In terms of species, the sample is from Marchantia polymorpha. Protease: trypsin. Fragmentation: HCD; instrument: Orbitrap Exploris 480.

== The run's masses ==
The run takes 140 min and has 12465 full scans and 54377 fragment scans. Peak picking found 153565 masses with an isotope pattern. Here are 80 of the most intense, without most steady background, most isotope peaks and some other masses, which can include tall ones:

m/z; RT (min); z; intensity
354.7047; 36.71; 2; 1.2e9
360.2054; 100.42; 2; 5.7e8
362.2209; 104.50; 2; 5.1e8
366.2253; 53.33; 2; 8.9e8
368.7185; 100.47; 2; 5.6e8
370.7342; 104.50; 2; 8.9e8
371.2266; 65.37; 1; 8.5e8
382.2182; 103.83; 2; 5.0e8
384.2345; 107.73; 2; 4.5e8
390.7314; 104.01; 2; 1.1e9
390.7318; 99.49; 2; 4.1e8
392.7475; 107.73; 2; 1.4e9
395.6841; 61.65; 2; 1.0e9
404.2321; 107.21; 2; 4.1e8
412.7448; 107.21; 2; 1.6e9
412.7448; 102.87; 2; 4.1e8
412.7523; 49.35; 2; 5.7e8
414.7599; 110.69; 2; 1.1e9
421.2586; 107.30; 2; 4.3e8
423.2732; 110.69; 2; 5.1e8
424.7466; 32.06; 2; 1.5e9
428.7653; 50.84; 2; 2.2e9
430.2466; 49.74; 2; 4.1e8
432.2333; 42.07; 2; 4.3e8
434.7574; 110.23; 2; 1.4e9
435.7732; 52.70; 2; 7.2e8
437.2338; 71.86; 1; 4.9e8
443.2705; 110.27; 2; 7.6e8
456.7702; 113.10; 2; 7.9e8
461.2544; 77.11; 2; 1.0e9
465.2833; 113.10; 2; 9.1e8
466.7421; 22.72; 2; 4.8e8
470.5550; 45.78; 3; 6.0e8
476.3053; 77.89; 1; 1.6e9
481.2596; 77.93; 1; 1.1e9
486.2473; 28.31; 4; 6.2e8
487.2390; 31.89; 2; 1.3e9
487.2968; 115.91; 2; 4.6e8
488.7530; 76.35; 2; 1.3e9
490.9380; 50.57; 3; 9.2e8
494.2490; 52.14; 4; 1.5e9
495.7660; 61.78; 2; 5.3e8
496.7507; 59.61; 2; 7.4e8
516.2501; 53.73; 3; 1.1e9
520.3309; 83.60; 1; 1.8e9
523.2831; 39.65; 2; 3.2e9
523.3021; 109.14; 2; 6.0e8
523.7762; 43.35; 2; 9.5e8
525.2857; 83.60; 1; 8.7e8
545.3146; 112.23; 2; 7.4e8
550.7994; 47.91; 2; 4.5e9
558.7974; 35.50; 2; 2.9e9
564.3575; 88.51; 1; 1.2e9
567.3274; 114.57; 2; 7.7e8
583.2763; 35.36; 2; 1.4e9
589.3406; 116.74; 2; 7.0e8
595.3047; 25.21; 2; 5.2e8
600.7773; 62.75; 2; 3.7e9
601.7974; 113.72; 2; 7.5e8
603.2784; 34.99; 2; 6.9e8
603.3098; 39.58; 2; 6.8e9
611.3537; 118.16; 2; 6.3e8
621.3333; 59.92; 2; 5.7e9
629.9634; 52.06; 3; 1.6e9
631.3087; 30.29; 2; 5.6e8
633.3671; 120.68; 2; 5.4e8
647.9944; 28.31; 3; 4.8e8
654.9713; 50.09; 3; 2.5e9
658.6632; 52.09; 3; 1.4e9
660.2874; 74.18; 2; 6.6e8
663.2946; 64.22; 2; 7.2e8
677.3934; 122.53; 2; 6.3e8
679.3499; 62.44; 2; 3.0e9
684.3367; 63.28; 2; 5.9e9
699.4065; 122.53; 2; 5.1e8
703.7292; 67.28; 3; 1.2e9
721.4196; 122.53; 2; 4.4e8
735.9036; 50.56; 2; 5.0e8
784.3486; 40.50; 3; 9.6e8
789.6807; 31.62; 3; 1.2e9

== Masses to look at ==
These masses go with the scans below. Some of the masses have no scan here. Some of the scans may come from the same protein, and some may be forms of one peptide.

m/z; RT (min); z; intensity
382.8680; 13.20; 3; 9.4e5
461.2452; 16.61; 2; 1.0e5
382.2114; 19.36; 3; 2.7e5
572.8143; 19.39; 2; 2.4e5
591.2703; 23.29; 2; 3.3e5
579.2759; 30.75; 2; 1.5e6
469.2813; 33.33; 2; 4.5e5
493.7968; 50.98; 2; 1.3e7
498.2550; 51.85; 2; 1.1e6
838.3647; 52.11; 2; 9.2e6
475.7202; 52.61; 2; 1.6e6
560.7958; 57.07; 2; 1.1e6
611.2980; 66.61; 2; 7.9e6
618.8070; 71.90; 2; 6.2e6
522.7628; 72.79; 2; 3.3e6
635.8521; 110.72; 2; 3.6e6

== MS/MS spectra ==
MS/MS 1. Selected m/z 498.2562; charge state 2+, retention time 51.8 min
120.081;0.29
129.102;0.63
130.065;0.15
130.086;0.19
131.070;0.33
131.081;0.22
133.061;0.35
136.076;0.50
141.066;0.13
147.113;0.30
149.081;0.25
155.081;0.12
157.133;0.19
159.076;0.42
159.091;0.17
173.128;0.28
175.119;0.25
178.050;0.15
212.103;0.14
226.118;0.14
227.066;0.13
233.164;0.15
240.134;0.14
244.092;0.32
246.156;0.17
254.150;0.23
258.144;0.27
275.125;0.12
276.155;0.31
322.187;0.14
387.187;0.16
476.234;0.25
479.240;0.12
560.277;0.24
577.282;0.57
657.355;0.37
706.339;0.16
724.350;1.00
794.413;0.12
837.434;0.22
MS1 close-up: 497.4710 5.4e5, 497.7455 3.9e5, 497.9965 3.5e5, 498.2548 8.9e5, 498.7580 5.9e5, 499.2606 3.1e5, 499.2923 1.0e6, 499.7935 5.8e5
Peptide: ASIFTAEEK
Match probability: 99%
From: 23 kDa subunit of oxygen evolving system of photosystem II (AXG93_509s1060, A0A176W9F6)
Explained peaks: 724.350 is y6; 129.102 is y1-H2O; 577.282 is y5; 159.076 is b2; 276.155 is y2; 147.113 is y1; 120.081 is F immonium; 258.144 is y2-H2O; 476.234 is y4; 254.150 is b3-H2O; 131.081 is a2; 837.434 is y7; 130.086 is y1-NH3; 706.339 is y6-H2O; 387.187 is y3-H2O; 141.066 is b2-H2O

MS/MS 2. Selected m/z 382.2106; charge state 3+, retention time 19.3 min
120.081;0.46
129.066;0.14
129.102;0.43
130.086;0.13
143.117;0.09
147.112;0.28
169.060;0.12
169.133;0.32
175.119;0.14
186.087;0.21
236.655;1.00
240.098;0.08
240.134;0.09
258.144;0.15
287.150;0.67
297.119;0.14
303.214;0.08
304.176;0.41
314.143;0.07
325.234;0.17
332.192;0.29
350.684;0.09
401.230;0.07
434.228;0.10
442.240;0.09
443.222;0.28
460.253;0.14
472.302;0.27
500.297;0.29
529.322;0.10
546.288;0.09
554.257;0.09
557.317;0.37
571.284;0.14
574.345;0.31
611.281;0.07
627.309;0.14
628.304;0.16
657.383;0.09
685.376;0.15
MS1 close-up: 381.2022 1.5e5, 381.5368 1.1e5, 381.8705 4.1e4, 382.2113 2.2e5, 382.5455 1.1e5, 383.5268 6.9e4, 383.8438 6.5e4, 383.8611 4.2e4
Peptide: FRPVGQQGQK
Match probability: 99%
From: Eukaryotic translation initiation factor 3 subunit G (AXG93_2789s1210, A0A176W9G2)
Explained peaks: 287.150 is b2-NH3; 120.081 is F immonium; 129.102 is y1-H2O; 304.176 is b2; 557.317 is b5; 500.297 is b4; 332.192 is y3; 443.222 is y4-NH3; 147.112 is y1; 472.302 is a4; 186.087 is GQ internal; 628.304 is y6-NH3; 685.376 is b6; 258.144 is y2-NH3; 571.284 is y5-NH3; 460.253 is y4; 130.086 is y1-NH3; 529.322 is a5; 657.383 is a6; 442.240 is y4-H2O; 314.143 is GQQ internal; 401.230 is b3

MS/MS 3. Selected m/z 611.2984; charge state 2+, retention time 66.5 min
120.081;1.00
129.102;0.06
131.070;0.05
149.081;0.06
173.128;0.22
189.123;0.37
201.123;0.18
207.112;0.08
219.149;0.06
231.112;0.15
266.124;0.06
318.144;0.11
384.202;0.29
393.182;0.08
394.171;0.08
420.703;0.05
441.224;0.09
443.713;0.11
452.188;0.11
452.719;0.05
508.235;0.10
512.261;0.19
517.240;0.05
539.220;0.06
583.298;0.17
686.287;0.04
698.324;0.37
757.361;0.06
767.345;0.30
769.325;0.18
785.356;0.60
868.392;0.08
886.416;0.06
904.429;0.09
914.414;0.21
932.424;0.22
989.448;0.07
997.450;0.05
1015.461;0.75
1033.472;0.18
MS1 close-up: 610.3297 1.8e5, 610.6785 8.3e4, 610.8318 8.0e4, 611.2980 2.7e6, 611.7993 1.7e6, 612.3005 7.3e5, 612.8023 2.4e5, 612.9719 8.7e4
Peptide: FVHGAADSFTVA
Match probability: 99%
From: 23 kDa subunit of oxygen evolving system of photosystem II (AXG93_509s1060, A0A176W9F6)
Explained peaks: 120.081 is F immonium; 1015.461 is b10-H2O; 785.356 is b8; 189.123 is y2; 698.324 is b7; 767.345 is b8-H2O; 384.202 is b3; 173.128 is TV-CO internal; 932.424 is b9; 914.414 is b9-H2O; 512.261 is b5; 1033.472 is b10; 201.123 is TV internal; 583.298 is b6; 508.235 is b10-H2O^2; 441.224 is b4; 904.429 is a9; 393.182 is b8^2; 757.361 is a8; 219.149 is a2; 266.124 is HGA internal; 517.240 is b10^2

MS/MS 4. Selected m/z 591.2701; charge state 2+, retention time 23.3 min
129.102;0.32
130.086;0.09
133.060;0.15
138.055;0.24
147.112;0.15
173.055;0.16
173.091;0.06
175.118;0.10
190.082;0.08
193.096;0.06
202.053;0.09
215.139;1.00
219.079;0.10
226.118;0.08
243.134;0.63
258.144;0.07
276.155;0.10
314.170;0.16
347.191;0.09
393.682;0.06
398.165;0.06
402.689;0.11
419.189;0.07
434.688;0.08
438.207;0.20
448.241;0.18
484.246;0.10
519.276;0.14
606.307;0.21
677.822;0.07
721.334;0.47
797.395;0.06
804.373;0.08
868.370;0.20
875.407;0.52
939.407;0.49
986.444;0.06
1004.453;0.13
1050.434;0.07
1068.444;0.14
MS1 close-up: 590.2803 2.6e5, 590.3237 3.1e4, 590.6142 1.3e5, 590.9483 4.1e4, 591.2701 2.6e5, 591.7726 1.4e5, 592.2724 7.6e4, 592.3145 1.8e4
Peptide: LEAM(ox)DSATAEK
Match probability: 99%
From: ABC transporter domain-containing protein (AXG93_698s1310, A0A176VG92)
Explained peaks: 215.139 is a2; 243.134 is b2; 875.407 is y9-CH4SO; 939.407 is y9; 721.334 is y7; 129.102 is y1-H2O; 606.307 is y6; 868.370 is y8; 448.241 is y4; 314.170 is b3; 147.112 is y1; 1068.444 is y10; 519.276 is y5; 1004.453 is y10-CH4SO; 402.689 is y8-CH4SO^2; 219.079 is AM(ox) internal; 276.155 is y2; 130.086 is y1-NH3; 347.191 is y3; 804.373 is y8-CH4SO; 434.688 is y8^2; 1050.434 is y10-H2O; 258.144 is y2-H2O; 173.091 is AT internal

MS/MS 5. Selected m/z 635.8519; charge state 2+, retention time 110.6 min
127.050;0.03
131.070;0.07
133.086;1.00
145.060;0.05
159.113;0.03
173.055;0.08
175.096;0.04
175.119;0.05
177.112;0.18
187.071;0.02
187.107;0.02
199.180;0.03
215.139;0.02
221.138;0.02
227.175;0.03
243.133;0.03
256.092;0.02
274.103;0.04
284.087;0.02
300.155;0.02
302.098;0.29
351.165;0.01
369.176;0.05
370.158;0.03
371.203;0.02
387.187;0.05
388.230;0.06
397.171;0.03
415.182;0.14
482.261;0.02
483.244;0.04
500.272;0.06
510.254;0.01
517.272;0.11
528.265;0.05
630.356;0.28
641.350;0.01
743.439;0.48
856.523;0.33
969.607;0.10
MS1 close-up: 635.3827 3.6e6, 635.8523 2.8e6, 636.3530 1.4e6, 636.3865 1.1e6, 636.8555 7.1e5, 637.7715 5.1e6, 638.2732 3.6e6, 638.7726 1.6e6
Peptide: EGDLLRKFHR
Match probability: 90%
From: cyclin-dependent kinase (AXG93_1913s1330, A0A176WKA8)
Explained peaks: 743.439 is y5; 856.523 is y6; 302.098 is b3; 415.182 is b4; 969.607 is y7; 500.272 is a5; 175.119 is y1; 528.265 is b5; 387.187 is a4; 274.103 is a3; 397.171 is b4-H2O; 284.087 is b3-H2O; 187.071 is b2; 510.254 is b5-H2O

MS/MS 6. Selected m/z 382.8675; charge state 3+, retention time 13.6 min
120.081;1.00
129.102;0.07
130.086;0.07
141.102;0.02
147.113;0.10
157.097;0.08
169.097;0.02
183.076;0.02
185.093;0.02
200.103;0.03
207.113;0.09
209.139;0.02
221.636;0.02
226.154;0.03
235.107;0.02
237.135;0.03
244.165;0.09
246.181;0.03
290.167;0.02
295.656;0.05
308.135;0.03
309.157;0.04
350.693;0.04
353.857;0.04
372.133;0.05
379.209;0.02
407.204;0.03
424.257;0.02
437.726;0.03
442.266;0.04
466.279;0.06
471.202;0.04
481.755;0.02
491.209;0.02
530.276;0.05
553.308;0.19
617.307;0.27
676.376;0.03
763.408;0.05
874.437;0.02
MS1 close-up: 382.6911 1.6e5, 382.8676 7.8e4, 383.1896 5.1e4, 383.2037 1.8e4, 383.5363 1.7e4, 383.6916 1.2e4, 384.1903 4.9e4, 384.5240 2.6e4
Peptide: SPAQSPHPTPK
Match probability: 99%
From: Cyclin (Mp_3g25260, A0AAF6B4M1)
Explained peaks: 147.113 is y1; 244.165 is y2; 157.097 is a2; 129.102 is y1-H2O; 130.086 is y1-NH3; 763.408 is y7; 442.266 is y4; 353.857 is y10^3; 226.154 is y2-H2O; 437.726 is y8-NH3^2; 676.376 is y6; 185.093 is b2; 221.636 is y4^2; 481.755 is y9^2; 874.437 is y8-NH3; 424.257 is y4-H2O; 290.167 is y5^2

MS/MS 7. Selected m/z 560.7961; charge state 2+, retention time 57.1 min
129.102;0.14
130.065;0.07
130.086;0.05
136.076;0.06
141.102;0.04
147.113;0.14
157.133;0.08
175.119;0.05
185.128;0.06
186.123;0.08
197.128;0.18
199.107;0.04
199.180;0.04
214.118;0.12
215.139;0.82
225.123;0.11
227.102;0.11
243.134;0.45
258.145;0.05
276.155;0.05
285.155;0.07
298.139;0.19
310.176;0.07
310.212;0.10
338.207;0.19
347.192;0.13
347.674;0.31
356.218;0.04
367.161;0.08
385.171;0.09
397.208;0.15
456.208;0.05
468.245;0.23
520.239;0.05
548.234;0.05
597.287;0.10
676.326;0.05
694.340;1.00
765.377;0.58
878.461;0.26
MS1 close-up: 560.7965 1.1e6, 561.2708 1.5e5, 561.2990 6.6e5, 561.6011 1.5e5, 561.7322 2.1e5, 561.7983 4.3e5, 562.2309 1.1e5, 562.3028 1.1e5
Peptide: ELIAPEASYK
Match probability: 99%
From: UDP-glucuronate decarboxylase (AXG93_812s1140, A0A176VXS0)
Explained peaks: 694.340 is y6; 215.139 is a2; 765.377 is y7; 243.134 is b2; 347.674 is y6^2; 878.461 is y8; 468.245 is y4; 338.207 is b3-H2O; 298.139 is APE internal; 397.208 is y3; 147.113 is y1; 129.102 is y1-H2O; 227.102 is PE internal; 225.123 is b2-H2O; 597.287 is y5; 385.171 is PEAS internal; 157.133 is IA-CO internal; 310.176 is y2; 136.076 is Y immonium; 185.128 is IA internal; 548.234 is PEASY internal; 676.326 is y6-H2O; 130.086 is y1-NH3; 356.218 is b3; 199.107 is PE-CO internal

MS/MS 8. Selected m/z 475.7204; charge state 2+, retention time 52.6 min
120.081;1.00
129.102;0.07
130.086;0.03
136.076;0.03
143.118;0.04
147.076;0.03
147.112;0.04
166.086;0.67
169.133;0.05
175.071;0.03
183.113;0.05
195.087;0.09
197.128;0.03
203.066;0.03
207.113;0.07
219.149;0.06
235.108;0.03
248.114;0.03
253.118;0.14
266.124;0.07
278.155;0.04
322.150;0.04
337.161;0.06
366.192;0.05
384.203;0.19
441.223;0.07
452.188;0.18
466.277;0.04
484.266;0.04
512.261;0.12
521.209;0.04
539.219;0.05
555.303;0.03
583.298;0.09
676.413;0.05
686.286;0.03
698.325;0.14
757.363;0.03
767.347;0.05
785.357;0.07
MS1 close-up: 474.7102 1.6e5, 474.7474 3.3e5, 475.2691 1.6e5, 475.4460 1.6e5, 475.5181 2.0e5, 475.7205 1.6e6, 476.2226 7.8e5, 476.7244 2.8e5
Relative to scan 3, the neutral mass is about 271.16 Da lighter. Shared peaks include scan 3's b3, b4, b5, b6, b7 and b8.
Peptide: FVHGAADSF
Match probability: 99%
From: 23 kDa subunit of oxygen evolving system of photosystem II (AXG93_509s1060, A0A176W9F6)
Explained peaks: 120.081 is F immonium; 166.086 is y1; 384.203 is b3; 698.325 is b7; 253.118 is y2; 512.261 is b5; 583.298 is b6; 195.087 is HG internal; 266.124 is HGA internal; 785.357 is b8; 441.223 is b4; 337.161 is HGAA internal; 219.149 is a2; 366.192 is b3-H2O; 767.347 is b8-H2O; 484.266 is a5; 235.108 is y2-H2O; 757.363 is a8; 175.071 is DS-CO internal; 555.303 is a6; 686.286 is y7-H2O; 203.066 is DS internal

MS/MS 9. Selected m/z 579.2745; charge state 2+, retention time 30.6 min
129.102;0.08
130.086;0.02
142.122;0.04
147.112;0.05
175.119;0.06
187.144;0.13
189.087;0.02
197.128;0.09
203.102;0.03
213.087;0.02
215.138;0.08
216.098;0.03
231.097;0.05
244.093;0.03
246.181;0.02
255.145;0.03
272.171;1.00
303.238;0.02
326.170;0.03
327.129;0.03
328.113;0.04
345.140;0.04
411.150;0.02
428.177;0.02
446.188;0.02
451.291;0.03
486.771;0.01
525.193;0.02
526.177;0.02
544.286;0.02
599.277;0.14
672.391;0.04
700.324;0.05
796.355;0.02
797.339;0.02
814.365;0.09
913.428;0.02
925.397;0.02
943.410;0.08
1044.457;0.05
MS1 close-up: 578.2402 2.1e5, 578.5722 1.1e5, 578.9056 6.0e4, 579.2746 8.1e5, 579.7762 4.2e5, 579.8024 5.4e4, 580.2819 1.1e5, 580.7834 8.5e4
Peptide: ITENTPDDPR
Match probability: 99%
From: UDP-glucuronate decarboxylase (AXG93_812s1140, A0A176VXS0)
Explained peaks: 272.171 is y2; 599.277 is y5; 187.144 is a2; 814.365 is y7; 197.128 is b2-H2O; 943.410 is y8; 215.138 is b2; 175.119 is y1; 1044.457 is y9; 700.324 is y6; 231.097 is TE internal; 328.113 is PDD internal; 345.140 is TEN internal; 326.170 is b3-H2O; 203.102 is TE-CO internal; 216.098 is NT internal; 255.145 is y2-NH3; 244.093 is EN internal; 327.129 is TEN-H2O internal; 428.177 is NTPD internal; 446.188 is TENT internal; 797.339 is y7-NH3; 213.087 is PD internal; 796.355 is y7-H2O; 925.397 is y8-H2O

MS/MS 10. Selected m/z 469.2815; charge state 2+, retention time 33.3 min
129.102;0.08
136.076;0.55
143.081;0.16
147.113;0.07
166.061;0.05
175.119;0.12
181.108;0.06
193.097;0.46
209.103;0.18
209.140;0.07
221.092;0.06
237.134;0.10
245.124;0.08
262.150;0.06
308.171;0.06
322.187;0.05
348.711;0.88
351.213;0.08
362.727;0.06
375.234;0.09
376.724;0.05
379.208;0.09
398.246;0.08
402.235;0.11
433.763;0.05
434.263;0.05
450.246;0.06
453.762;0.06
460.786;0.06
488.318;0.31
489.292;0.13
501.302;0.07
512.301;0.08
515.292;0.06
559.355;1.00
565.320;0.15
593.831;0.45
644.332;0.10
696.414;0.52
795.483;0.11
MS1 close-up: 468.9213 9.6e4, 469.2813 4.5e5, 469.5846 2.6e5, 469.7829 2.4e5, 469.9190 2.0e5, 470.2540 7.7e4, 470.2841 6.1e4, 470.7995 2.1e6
Peptide: AAVHALISR
Match probability: 99%
From: Cyclin (Mp_3g25260, A0AAF6B4M1)
Explained peaks: 559.355 is y5; 348.711 is y6^2; 696.414 is y6; 488.318 is y4; 209.103 is HA internal; 143.081 is b2; 175.119 is y1; 795.483 is y7; 237.134 is VH internal; 375.234 is y3; 379.208 is b4; 245.124 is y2-NH3; 351.213 is a4; 398.246 is y7^2; 209.140 is VH-CO internal; 308.171 is AVH internal; 181.108 is HA-CO internal; 450.246 is b5; 262.150 is y2; 322.187 is HAL internal; 434.263 is y8^2 M+1; 433.763 is y8^2
Probably co-isolated: RVTTGEM(ox)IVGPTK, charge 3, m/z 468.92; its peaks: 147.113 is y1; 402.235 is y4; 501.302 is y5; 515.292 is b5; 644.332 is b6

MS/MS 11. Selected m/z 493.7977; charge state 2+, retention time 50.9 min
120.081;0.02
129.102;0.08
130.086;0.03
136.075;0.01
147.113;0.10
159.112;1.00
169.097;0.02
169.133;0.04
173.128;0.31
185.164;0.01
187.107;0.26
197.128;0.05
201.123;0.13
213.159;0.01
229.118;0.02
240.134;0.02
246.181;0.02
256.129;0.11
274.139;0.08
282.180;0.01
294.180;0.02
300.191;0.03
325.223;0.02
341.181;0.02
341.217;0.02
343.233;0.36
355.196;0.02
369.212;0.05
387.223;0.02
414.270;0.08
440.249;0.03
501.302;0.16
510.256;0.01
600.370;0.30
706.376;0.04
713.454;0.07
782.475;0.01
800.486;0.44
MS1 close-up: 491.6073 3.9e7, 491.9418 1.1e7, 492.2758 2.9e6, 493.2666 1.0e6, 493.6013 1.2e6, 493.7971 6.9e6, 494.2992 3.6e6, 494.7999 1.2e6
Peptide: SVSIVSAPVK
Match probability: 99%
From: 23 kDa subunit of oxygen evolving system of photosystem II (AXG93_509s1060, A0A176W9F6)
Explained peaks: 159.112 is a2; 800.486 is y8; 343.233 is y3; 173.128 is SI-CO internal; 600.370 is y6; 187.107 is b2; 501.302 is y5; 201.123 is SI internal; 256.129 is b3-H2O; 147.113 is y1; 414.270 is y4; 274.139 is b3; 129.102 is y1-H2O; 713.454 is y7; 369.212 is b4-H2O; 197.128 is PV internal; 169.133 is PV-CO internal; 130.086 is y1-NH3; 300.191 is VSI internal; 387.223 is b4; 169.097 is b2-H2O; 325.223 is y3-H2O; 246.181 is y2; 355.196 is VSAP internal; 185.164 is IV-CO internal; 282.180 is VSI-H2O internal; 782.475 is y8-H2O; 213.159 is IV internal

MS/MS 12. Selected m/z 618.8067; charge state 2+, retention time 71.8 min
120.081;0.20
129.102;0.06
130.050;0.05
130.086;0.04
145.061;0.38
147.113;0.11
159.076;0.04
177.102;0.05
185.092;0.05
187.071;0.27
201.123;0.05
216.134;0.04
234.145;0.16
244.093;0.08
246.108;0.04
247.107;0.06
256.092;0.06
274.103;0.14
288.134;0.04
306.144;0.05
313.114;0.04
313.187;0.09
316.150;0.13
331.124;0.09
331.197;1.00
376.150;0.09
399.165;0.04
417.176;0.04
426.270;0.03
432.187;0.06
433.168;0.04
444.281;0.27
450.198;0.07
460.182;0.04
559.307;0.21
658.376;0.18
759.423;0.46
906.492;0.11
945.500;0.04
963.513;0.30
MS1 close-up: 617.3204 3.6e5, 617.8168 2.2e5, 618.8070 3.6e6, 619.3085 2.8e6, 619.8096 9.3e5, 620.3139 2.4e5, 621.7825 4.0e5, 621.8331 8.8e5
Peptide: SGEGFTVDLPSK
Match probability: 99%
From: 23 kDa subunit of oxygen evolving system of photosystem II (AXG93_509s1060, A0A176W9F6)
Explained peaks: 331.197 is y3; 759.423 is y7; 145.061 is b2; 963.513 is y9; 444.281 is y4; 187.071 is GE internal; 559.307 is y5; 120.081 is F immonium; 658.376 is y6; 234.145 is y2; 274.103 is b3; 316.150 is TVD internal; 147.113 is y1; 906.492 is y8; 331.124 is b4; 313.187 is y3-H2O; 244.093 is GEG internal; 129.102 is y1-H2O; 256.092 is b3-H2O; 185.092 is PS internal; 306.144 is GFT internal; 201.123 is TV internal; 288.134 is GFT-H2O internal; 130.086 is y1-NH3; 159.076 is GE-CO internal; 945.500 is y9-H2O; 313.114 is b4-H2O; 216.134 is y2-H2O; 246.108 is a3; 460.182 is b5-H2O; 426.270 is y4-H2O

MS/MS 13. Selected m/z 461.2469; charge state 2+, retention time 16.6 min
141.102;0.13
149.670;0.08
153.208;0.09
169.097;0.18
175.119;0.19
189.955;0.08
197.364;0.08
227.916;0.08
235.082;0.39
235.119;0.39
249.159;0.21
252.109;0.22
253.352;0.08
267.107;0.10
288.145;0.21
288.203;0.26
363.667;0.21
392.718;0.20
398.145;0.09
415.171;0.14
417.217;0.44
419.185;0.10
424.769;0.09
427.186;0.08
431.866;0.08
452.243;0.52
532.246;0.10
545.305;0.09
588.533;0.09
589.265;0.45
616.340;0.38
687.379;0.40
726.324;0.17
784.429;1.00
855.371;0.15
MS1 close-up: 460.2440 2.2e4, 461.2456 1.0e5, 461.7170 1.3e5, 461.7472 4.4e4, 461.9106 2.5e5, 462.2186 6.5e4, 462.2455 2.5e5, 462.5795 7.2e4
Peptide: HPAAQELR
Match probability: 95%
From: cyclin-dependent kinase (AXG93_1913s1330, A0A176WKA8)
Explained peaks: 784.429 is y7; 452.243 is precursor-H2O^2; 687.379 is y6; 235.119 is b2; 616.340 is y5; 288.203 is y2; 288.145 is b3-H2O; 392.718 is y7^2; 175.119 is y1; 169.097 is PA internal; 141.102 is PA-CO internal; 545.305 is y4
Probably co-isolated: NHYIEHGDAGNR, charge 3, m/z 461.54; its peaks: 252.109 is b2; 415.171 is b3; 417.217 is y4; 532.246 is y5; 589.265 is y6; 726.324 is y7; 855.371 is y8

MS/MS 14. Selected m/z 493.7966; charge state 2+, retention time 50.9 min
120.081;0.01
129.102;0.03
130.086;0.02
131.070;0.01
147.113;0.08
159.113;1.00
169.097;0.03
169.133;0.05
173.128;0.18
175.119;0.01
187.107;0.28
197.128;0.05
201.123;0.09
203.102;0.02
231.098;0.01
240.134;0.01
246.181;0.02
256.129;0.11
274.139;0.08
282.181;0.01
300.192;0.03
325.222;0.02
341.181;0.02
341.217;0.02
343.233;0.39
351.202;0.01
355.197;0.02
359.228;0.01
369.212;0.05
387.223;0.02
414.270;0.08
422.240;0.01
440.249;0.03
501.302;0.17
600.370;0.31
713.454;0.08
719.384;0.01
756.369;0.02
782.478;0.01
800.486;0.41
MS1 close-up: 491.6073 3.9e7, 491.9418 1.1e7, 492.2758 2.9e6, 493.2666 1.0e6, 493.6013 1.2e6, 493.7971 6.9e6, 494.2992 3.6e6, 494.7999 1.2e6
The same precursor as scan 11 and at about the same time. Shared peaks include that scan's y1, y2, y3, y4, y5, y6, y7 and y8.
Peptide: SVSIVSAPVK
Match probability: 99%
From: 23 kDa subunit of oxygen evolving system of photosystem II (AXG93_509s1060, A0A176W9F6)
Explained peaks: 159.113 is a2; 800.486 is y8; 343.233 is y3; 600.370 is y6; 187.107 is b2; 173.128 is SI-CO internal; 501.302 is y5; 256.129 is b3-H2O; 201.123 is SI internal; 414.270 is y4; 713.454 is y7; 147.113 is y1; 274.139 is b3; 369.212 is b4-H2O; 197.128 is PV internal; 169.133 is PV-CO internal; 129.102 is y1-H2O; 169.097 is b2-H2O; 300.192 is VSI internal; 387.223 is b4; 325.222 is y3-H2O; 130.086 is y1-NH3; 355.197 is VSAP internal; 246.181 is y2; 359.228 is a4; 782.478 is y8-H2O; 282.181 is VSI-H2O internal

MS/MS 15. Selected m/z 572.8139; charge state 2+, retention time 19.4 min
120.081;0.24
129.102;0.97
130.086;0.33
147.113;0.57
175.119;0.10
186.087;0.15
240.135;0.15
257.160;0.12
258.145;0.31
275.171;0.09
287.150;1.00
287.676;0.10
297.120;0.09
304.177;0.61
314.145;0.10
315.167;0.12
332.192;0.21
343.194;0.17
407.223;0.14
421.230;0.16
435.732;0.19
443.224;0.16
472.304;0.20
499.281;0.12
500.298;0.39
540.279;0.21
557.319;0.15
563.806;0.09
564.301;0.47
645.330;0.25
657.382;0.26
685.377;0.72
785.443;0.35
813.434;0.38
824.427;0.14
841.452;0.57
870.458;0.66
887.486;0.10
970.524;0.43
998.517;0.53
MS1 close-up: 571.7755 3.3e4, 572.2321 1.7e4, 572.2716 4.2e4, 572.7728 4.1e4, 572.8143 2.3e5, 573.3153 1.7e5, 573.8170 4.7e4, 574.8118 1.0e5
Same neutral mass as scan 2, in a different charge state and at about the same time. The peaks in common include that scan's b2, b4, b5, b6, y1 and y3.
Peptide: FRPVGQQGQK
Match probability: 99%
From: Eukaryotic translation initiation factor 3 subunit G (AXG93_2789s1210, A0A176W9G2)
Explained peaks: 287.150 is b2-NH3; 129.102 is y1-H2O; 685.377 is b6; 870.458 is b8; 304.177 is b2; 147.113 is y1; 841.452 is y8; 998.517 is b9; 564.301 is precursor-NH3^2; 970.524 is a9; 500.298 is b4; 813.434 is b7; 785.443 is a7; 130.086 is y1-NH3; 258.145 is y2-NH3; 657.382 is a6; 645.330 is y6; 120.081 is F immonium; 332.192 is y3; 472.304 is a4; 435.732 is b8^2; 343.194 is b6^2; 443.224 is y4-NH3; 421.230 is y8^2; 557.319 is b5; 186.087 is GQ internal; 824.427 is y8-NH3; 407.223 is b7^2; 315.167 is y3-NH3; 499.281 is y9^2; 257.160 is y2-H2O; 314.145 is GQQ internal; 275.171 is y2; 563.806 is precursor-H2O^2

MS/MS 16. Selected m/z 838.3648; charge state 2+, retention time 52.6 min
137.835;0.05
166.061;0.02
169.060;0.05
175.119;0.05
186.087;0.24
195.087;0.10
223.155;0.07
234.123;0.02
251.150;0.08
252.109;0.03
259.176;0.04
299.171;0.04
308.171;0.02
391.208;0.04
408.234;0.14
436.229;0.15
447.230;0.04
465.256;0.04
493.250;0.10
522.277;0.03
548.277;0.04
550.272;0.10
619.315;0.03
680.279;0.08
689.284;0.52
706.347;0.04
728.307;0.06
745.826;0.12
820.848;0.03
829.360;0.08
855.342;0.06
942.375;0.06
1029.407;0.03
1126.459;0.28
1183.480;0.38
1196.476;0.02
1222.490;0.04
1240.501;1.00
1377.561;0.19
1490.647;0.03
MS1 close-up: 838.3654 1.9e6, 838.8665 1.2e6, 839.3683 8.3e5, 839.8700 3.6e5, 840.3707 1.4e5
Peptide: none found

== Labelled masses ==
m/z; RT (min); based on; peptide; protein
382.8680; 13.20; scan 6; SPAQSPHPTPK; Cyclin (A0AAF6B4M1)
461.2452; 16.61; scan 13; HPAAQELR; cyclin-dependent kinase (A0A176WKA8)
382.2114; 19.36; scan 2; FRPVGQQGQK; Eukaryotic translation initiation factor 3 subunit G (A0A176W9G2)
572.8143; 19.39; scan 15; FRPVGQQGQK; Eukaryotic translation initiation factor 3 subunit G (A0A176W9G2)
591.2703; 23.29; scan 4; LEAM(ox)DSATAEK; ABC transporter domain-containing protein (A0A176VG92)
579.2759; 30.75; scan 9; ITENTPDDPR; UDP-glucuronate decarboxylase (A0A176VXS0)
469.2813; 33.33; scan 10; AAVHALISR; Cyclin (A0AAF6B4M1)
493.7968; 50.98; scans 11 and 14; SVSIVSAPVK; 23 kDa subunit of oxygen evolving system of photosystem II (A0A176W9F6)
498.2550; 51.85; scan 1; ASIFTAEEK; 23 kDa subunit of oxygen evolving system of photosystem II (A0A176W9F6)
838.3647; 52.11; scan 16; unlabelled; -
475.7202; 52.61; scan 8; FVHGAADSF; 23 kDa subunit of oxygen evolving system of photosystem II (A0A176W9F6)
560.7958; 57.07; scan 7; ELIAPEASYK; UDP-glucuronate decarboxylase (A0A176VXS0)
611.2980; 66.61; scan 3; FVHGAADSFTVA; 23 kDa subunit of oxygen evolving system of photosystem II (A0A176W9F6)
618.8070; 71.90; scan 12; SGEGFTVDLPSK; 23 kDa subunit of oxygen evolving system of photosystem II (A0A176W9F6)
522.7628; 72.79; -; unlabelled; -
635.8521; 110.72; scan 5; EGDLLRKFHR; cyclin-dependent kinase (A0A176WKA8)

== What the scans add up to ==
- Scans 1, 3, 8, 11, 12 and 14: 5 peptides of 23 kDa subunit of oxygen evolving system of photosystem II (AXG93_509s1060, A0A176W9F6). These scans cover residues 243-254, 281-290, 332-340 and 396-407 of its 407 residues.
- Scans 5 and 13: 2 peptides of cyclin-dependent kinase (AXG93_1913s1330, A0A176WKA8). These scans cover residues 541-550 and 616-623 of its 1021 residues.
- Scans 6 and 10: 2 peptides of Cyclin (Mp_3g25260, A0AAF6B4M1). These scans cover residues 236-246 and 261-269 of its 277 residues.
- Scans 7 and 9: 2 peptides of UDP-glucuronate decarboxylase (AXG93_812s1140, A0A176VXS0). These scans cover residues 285-304 of its 347 residues.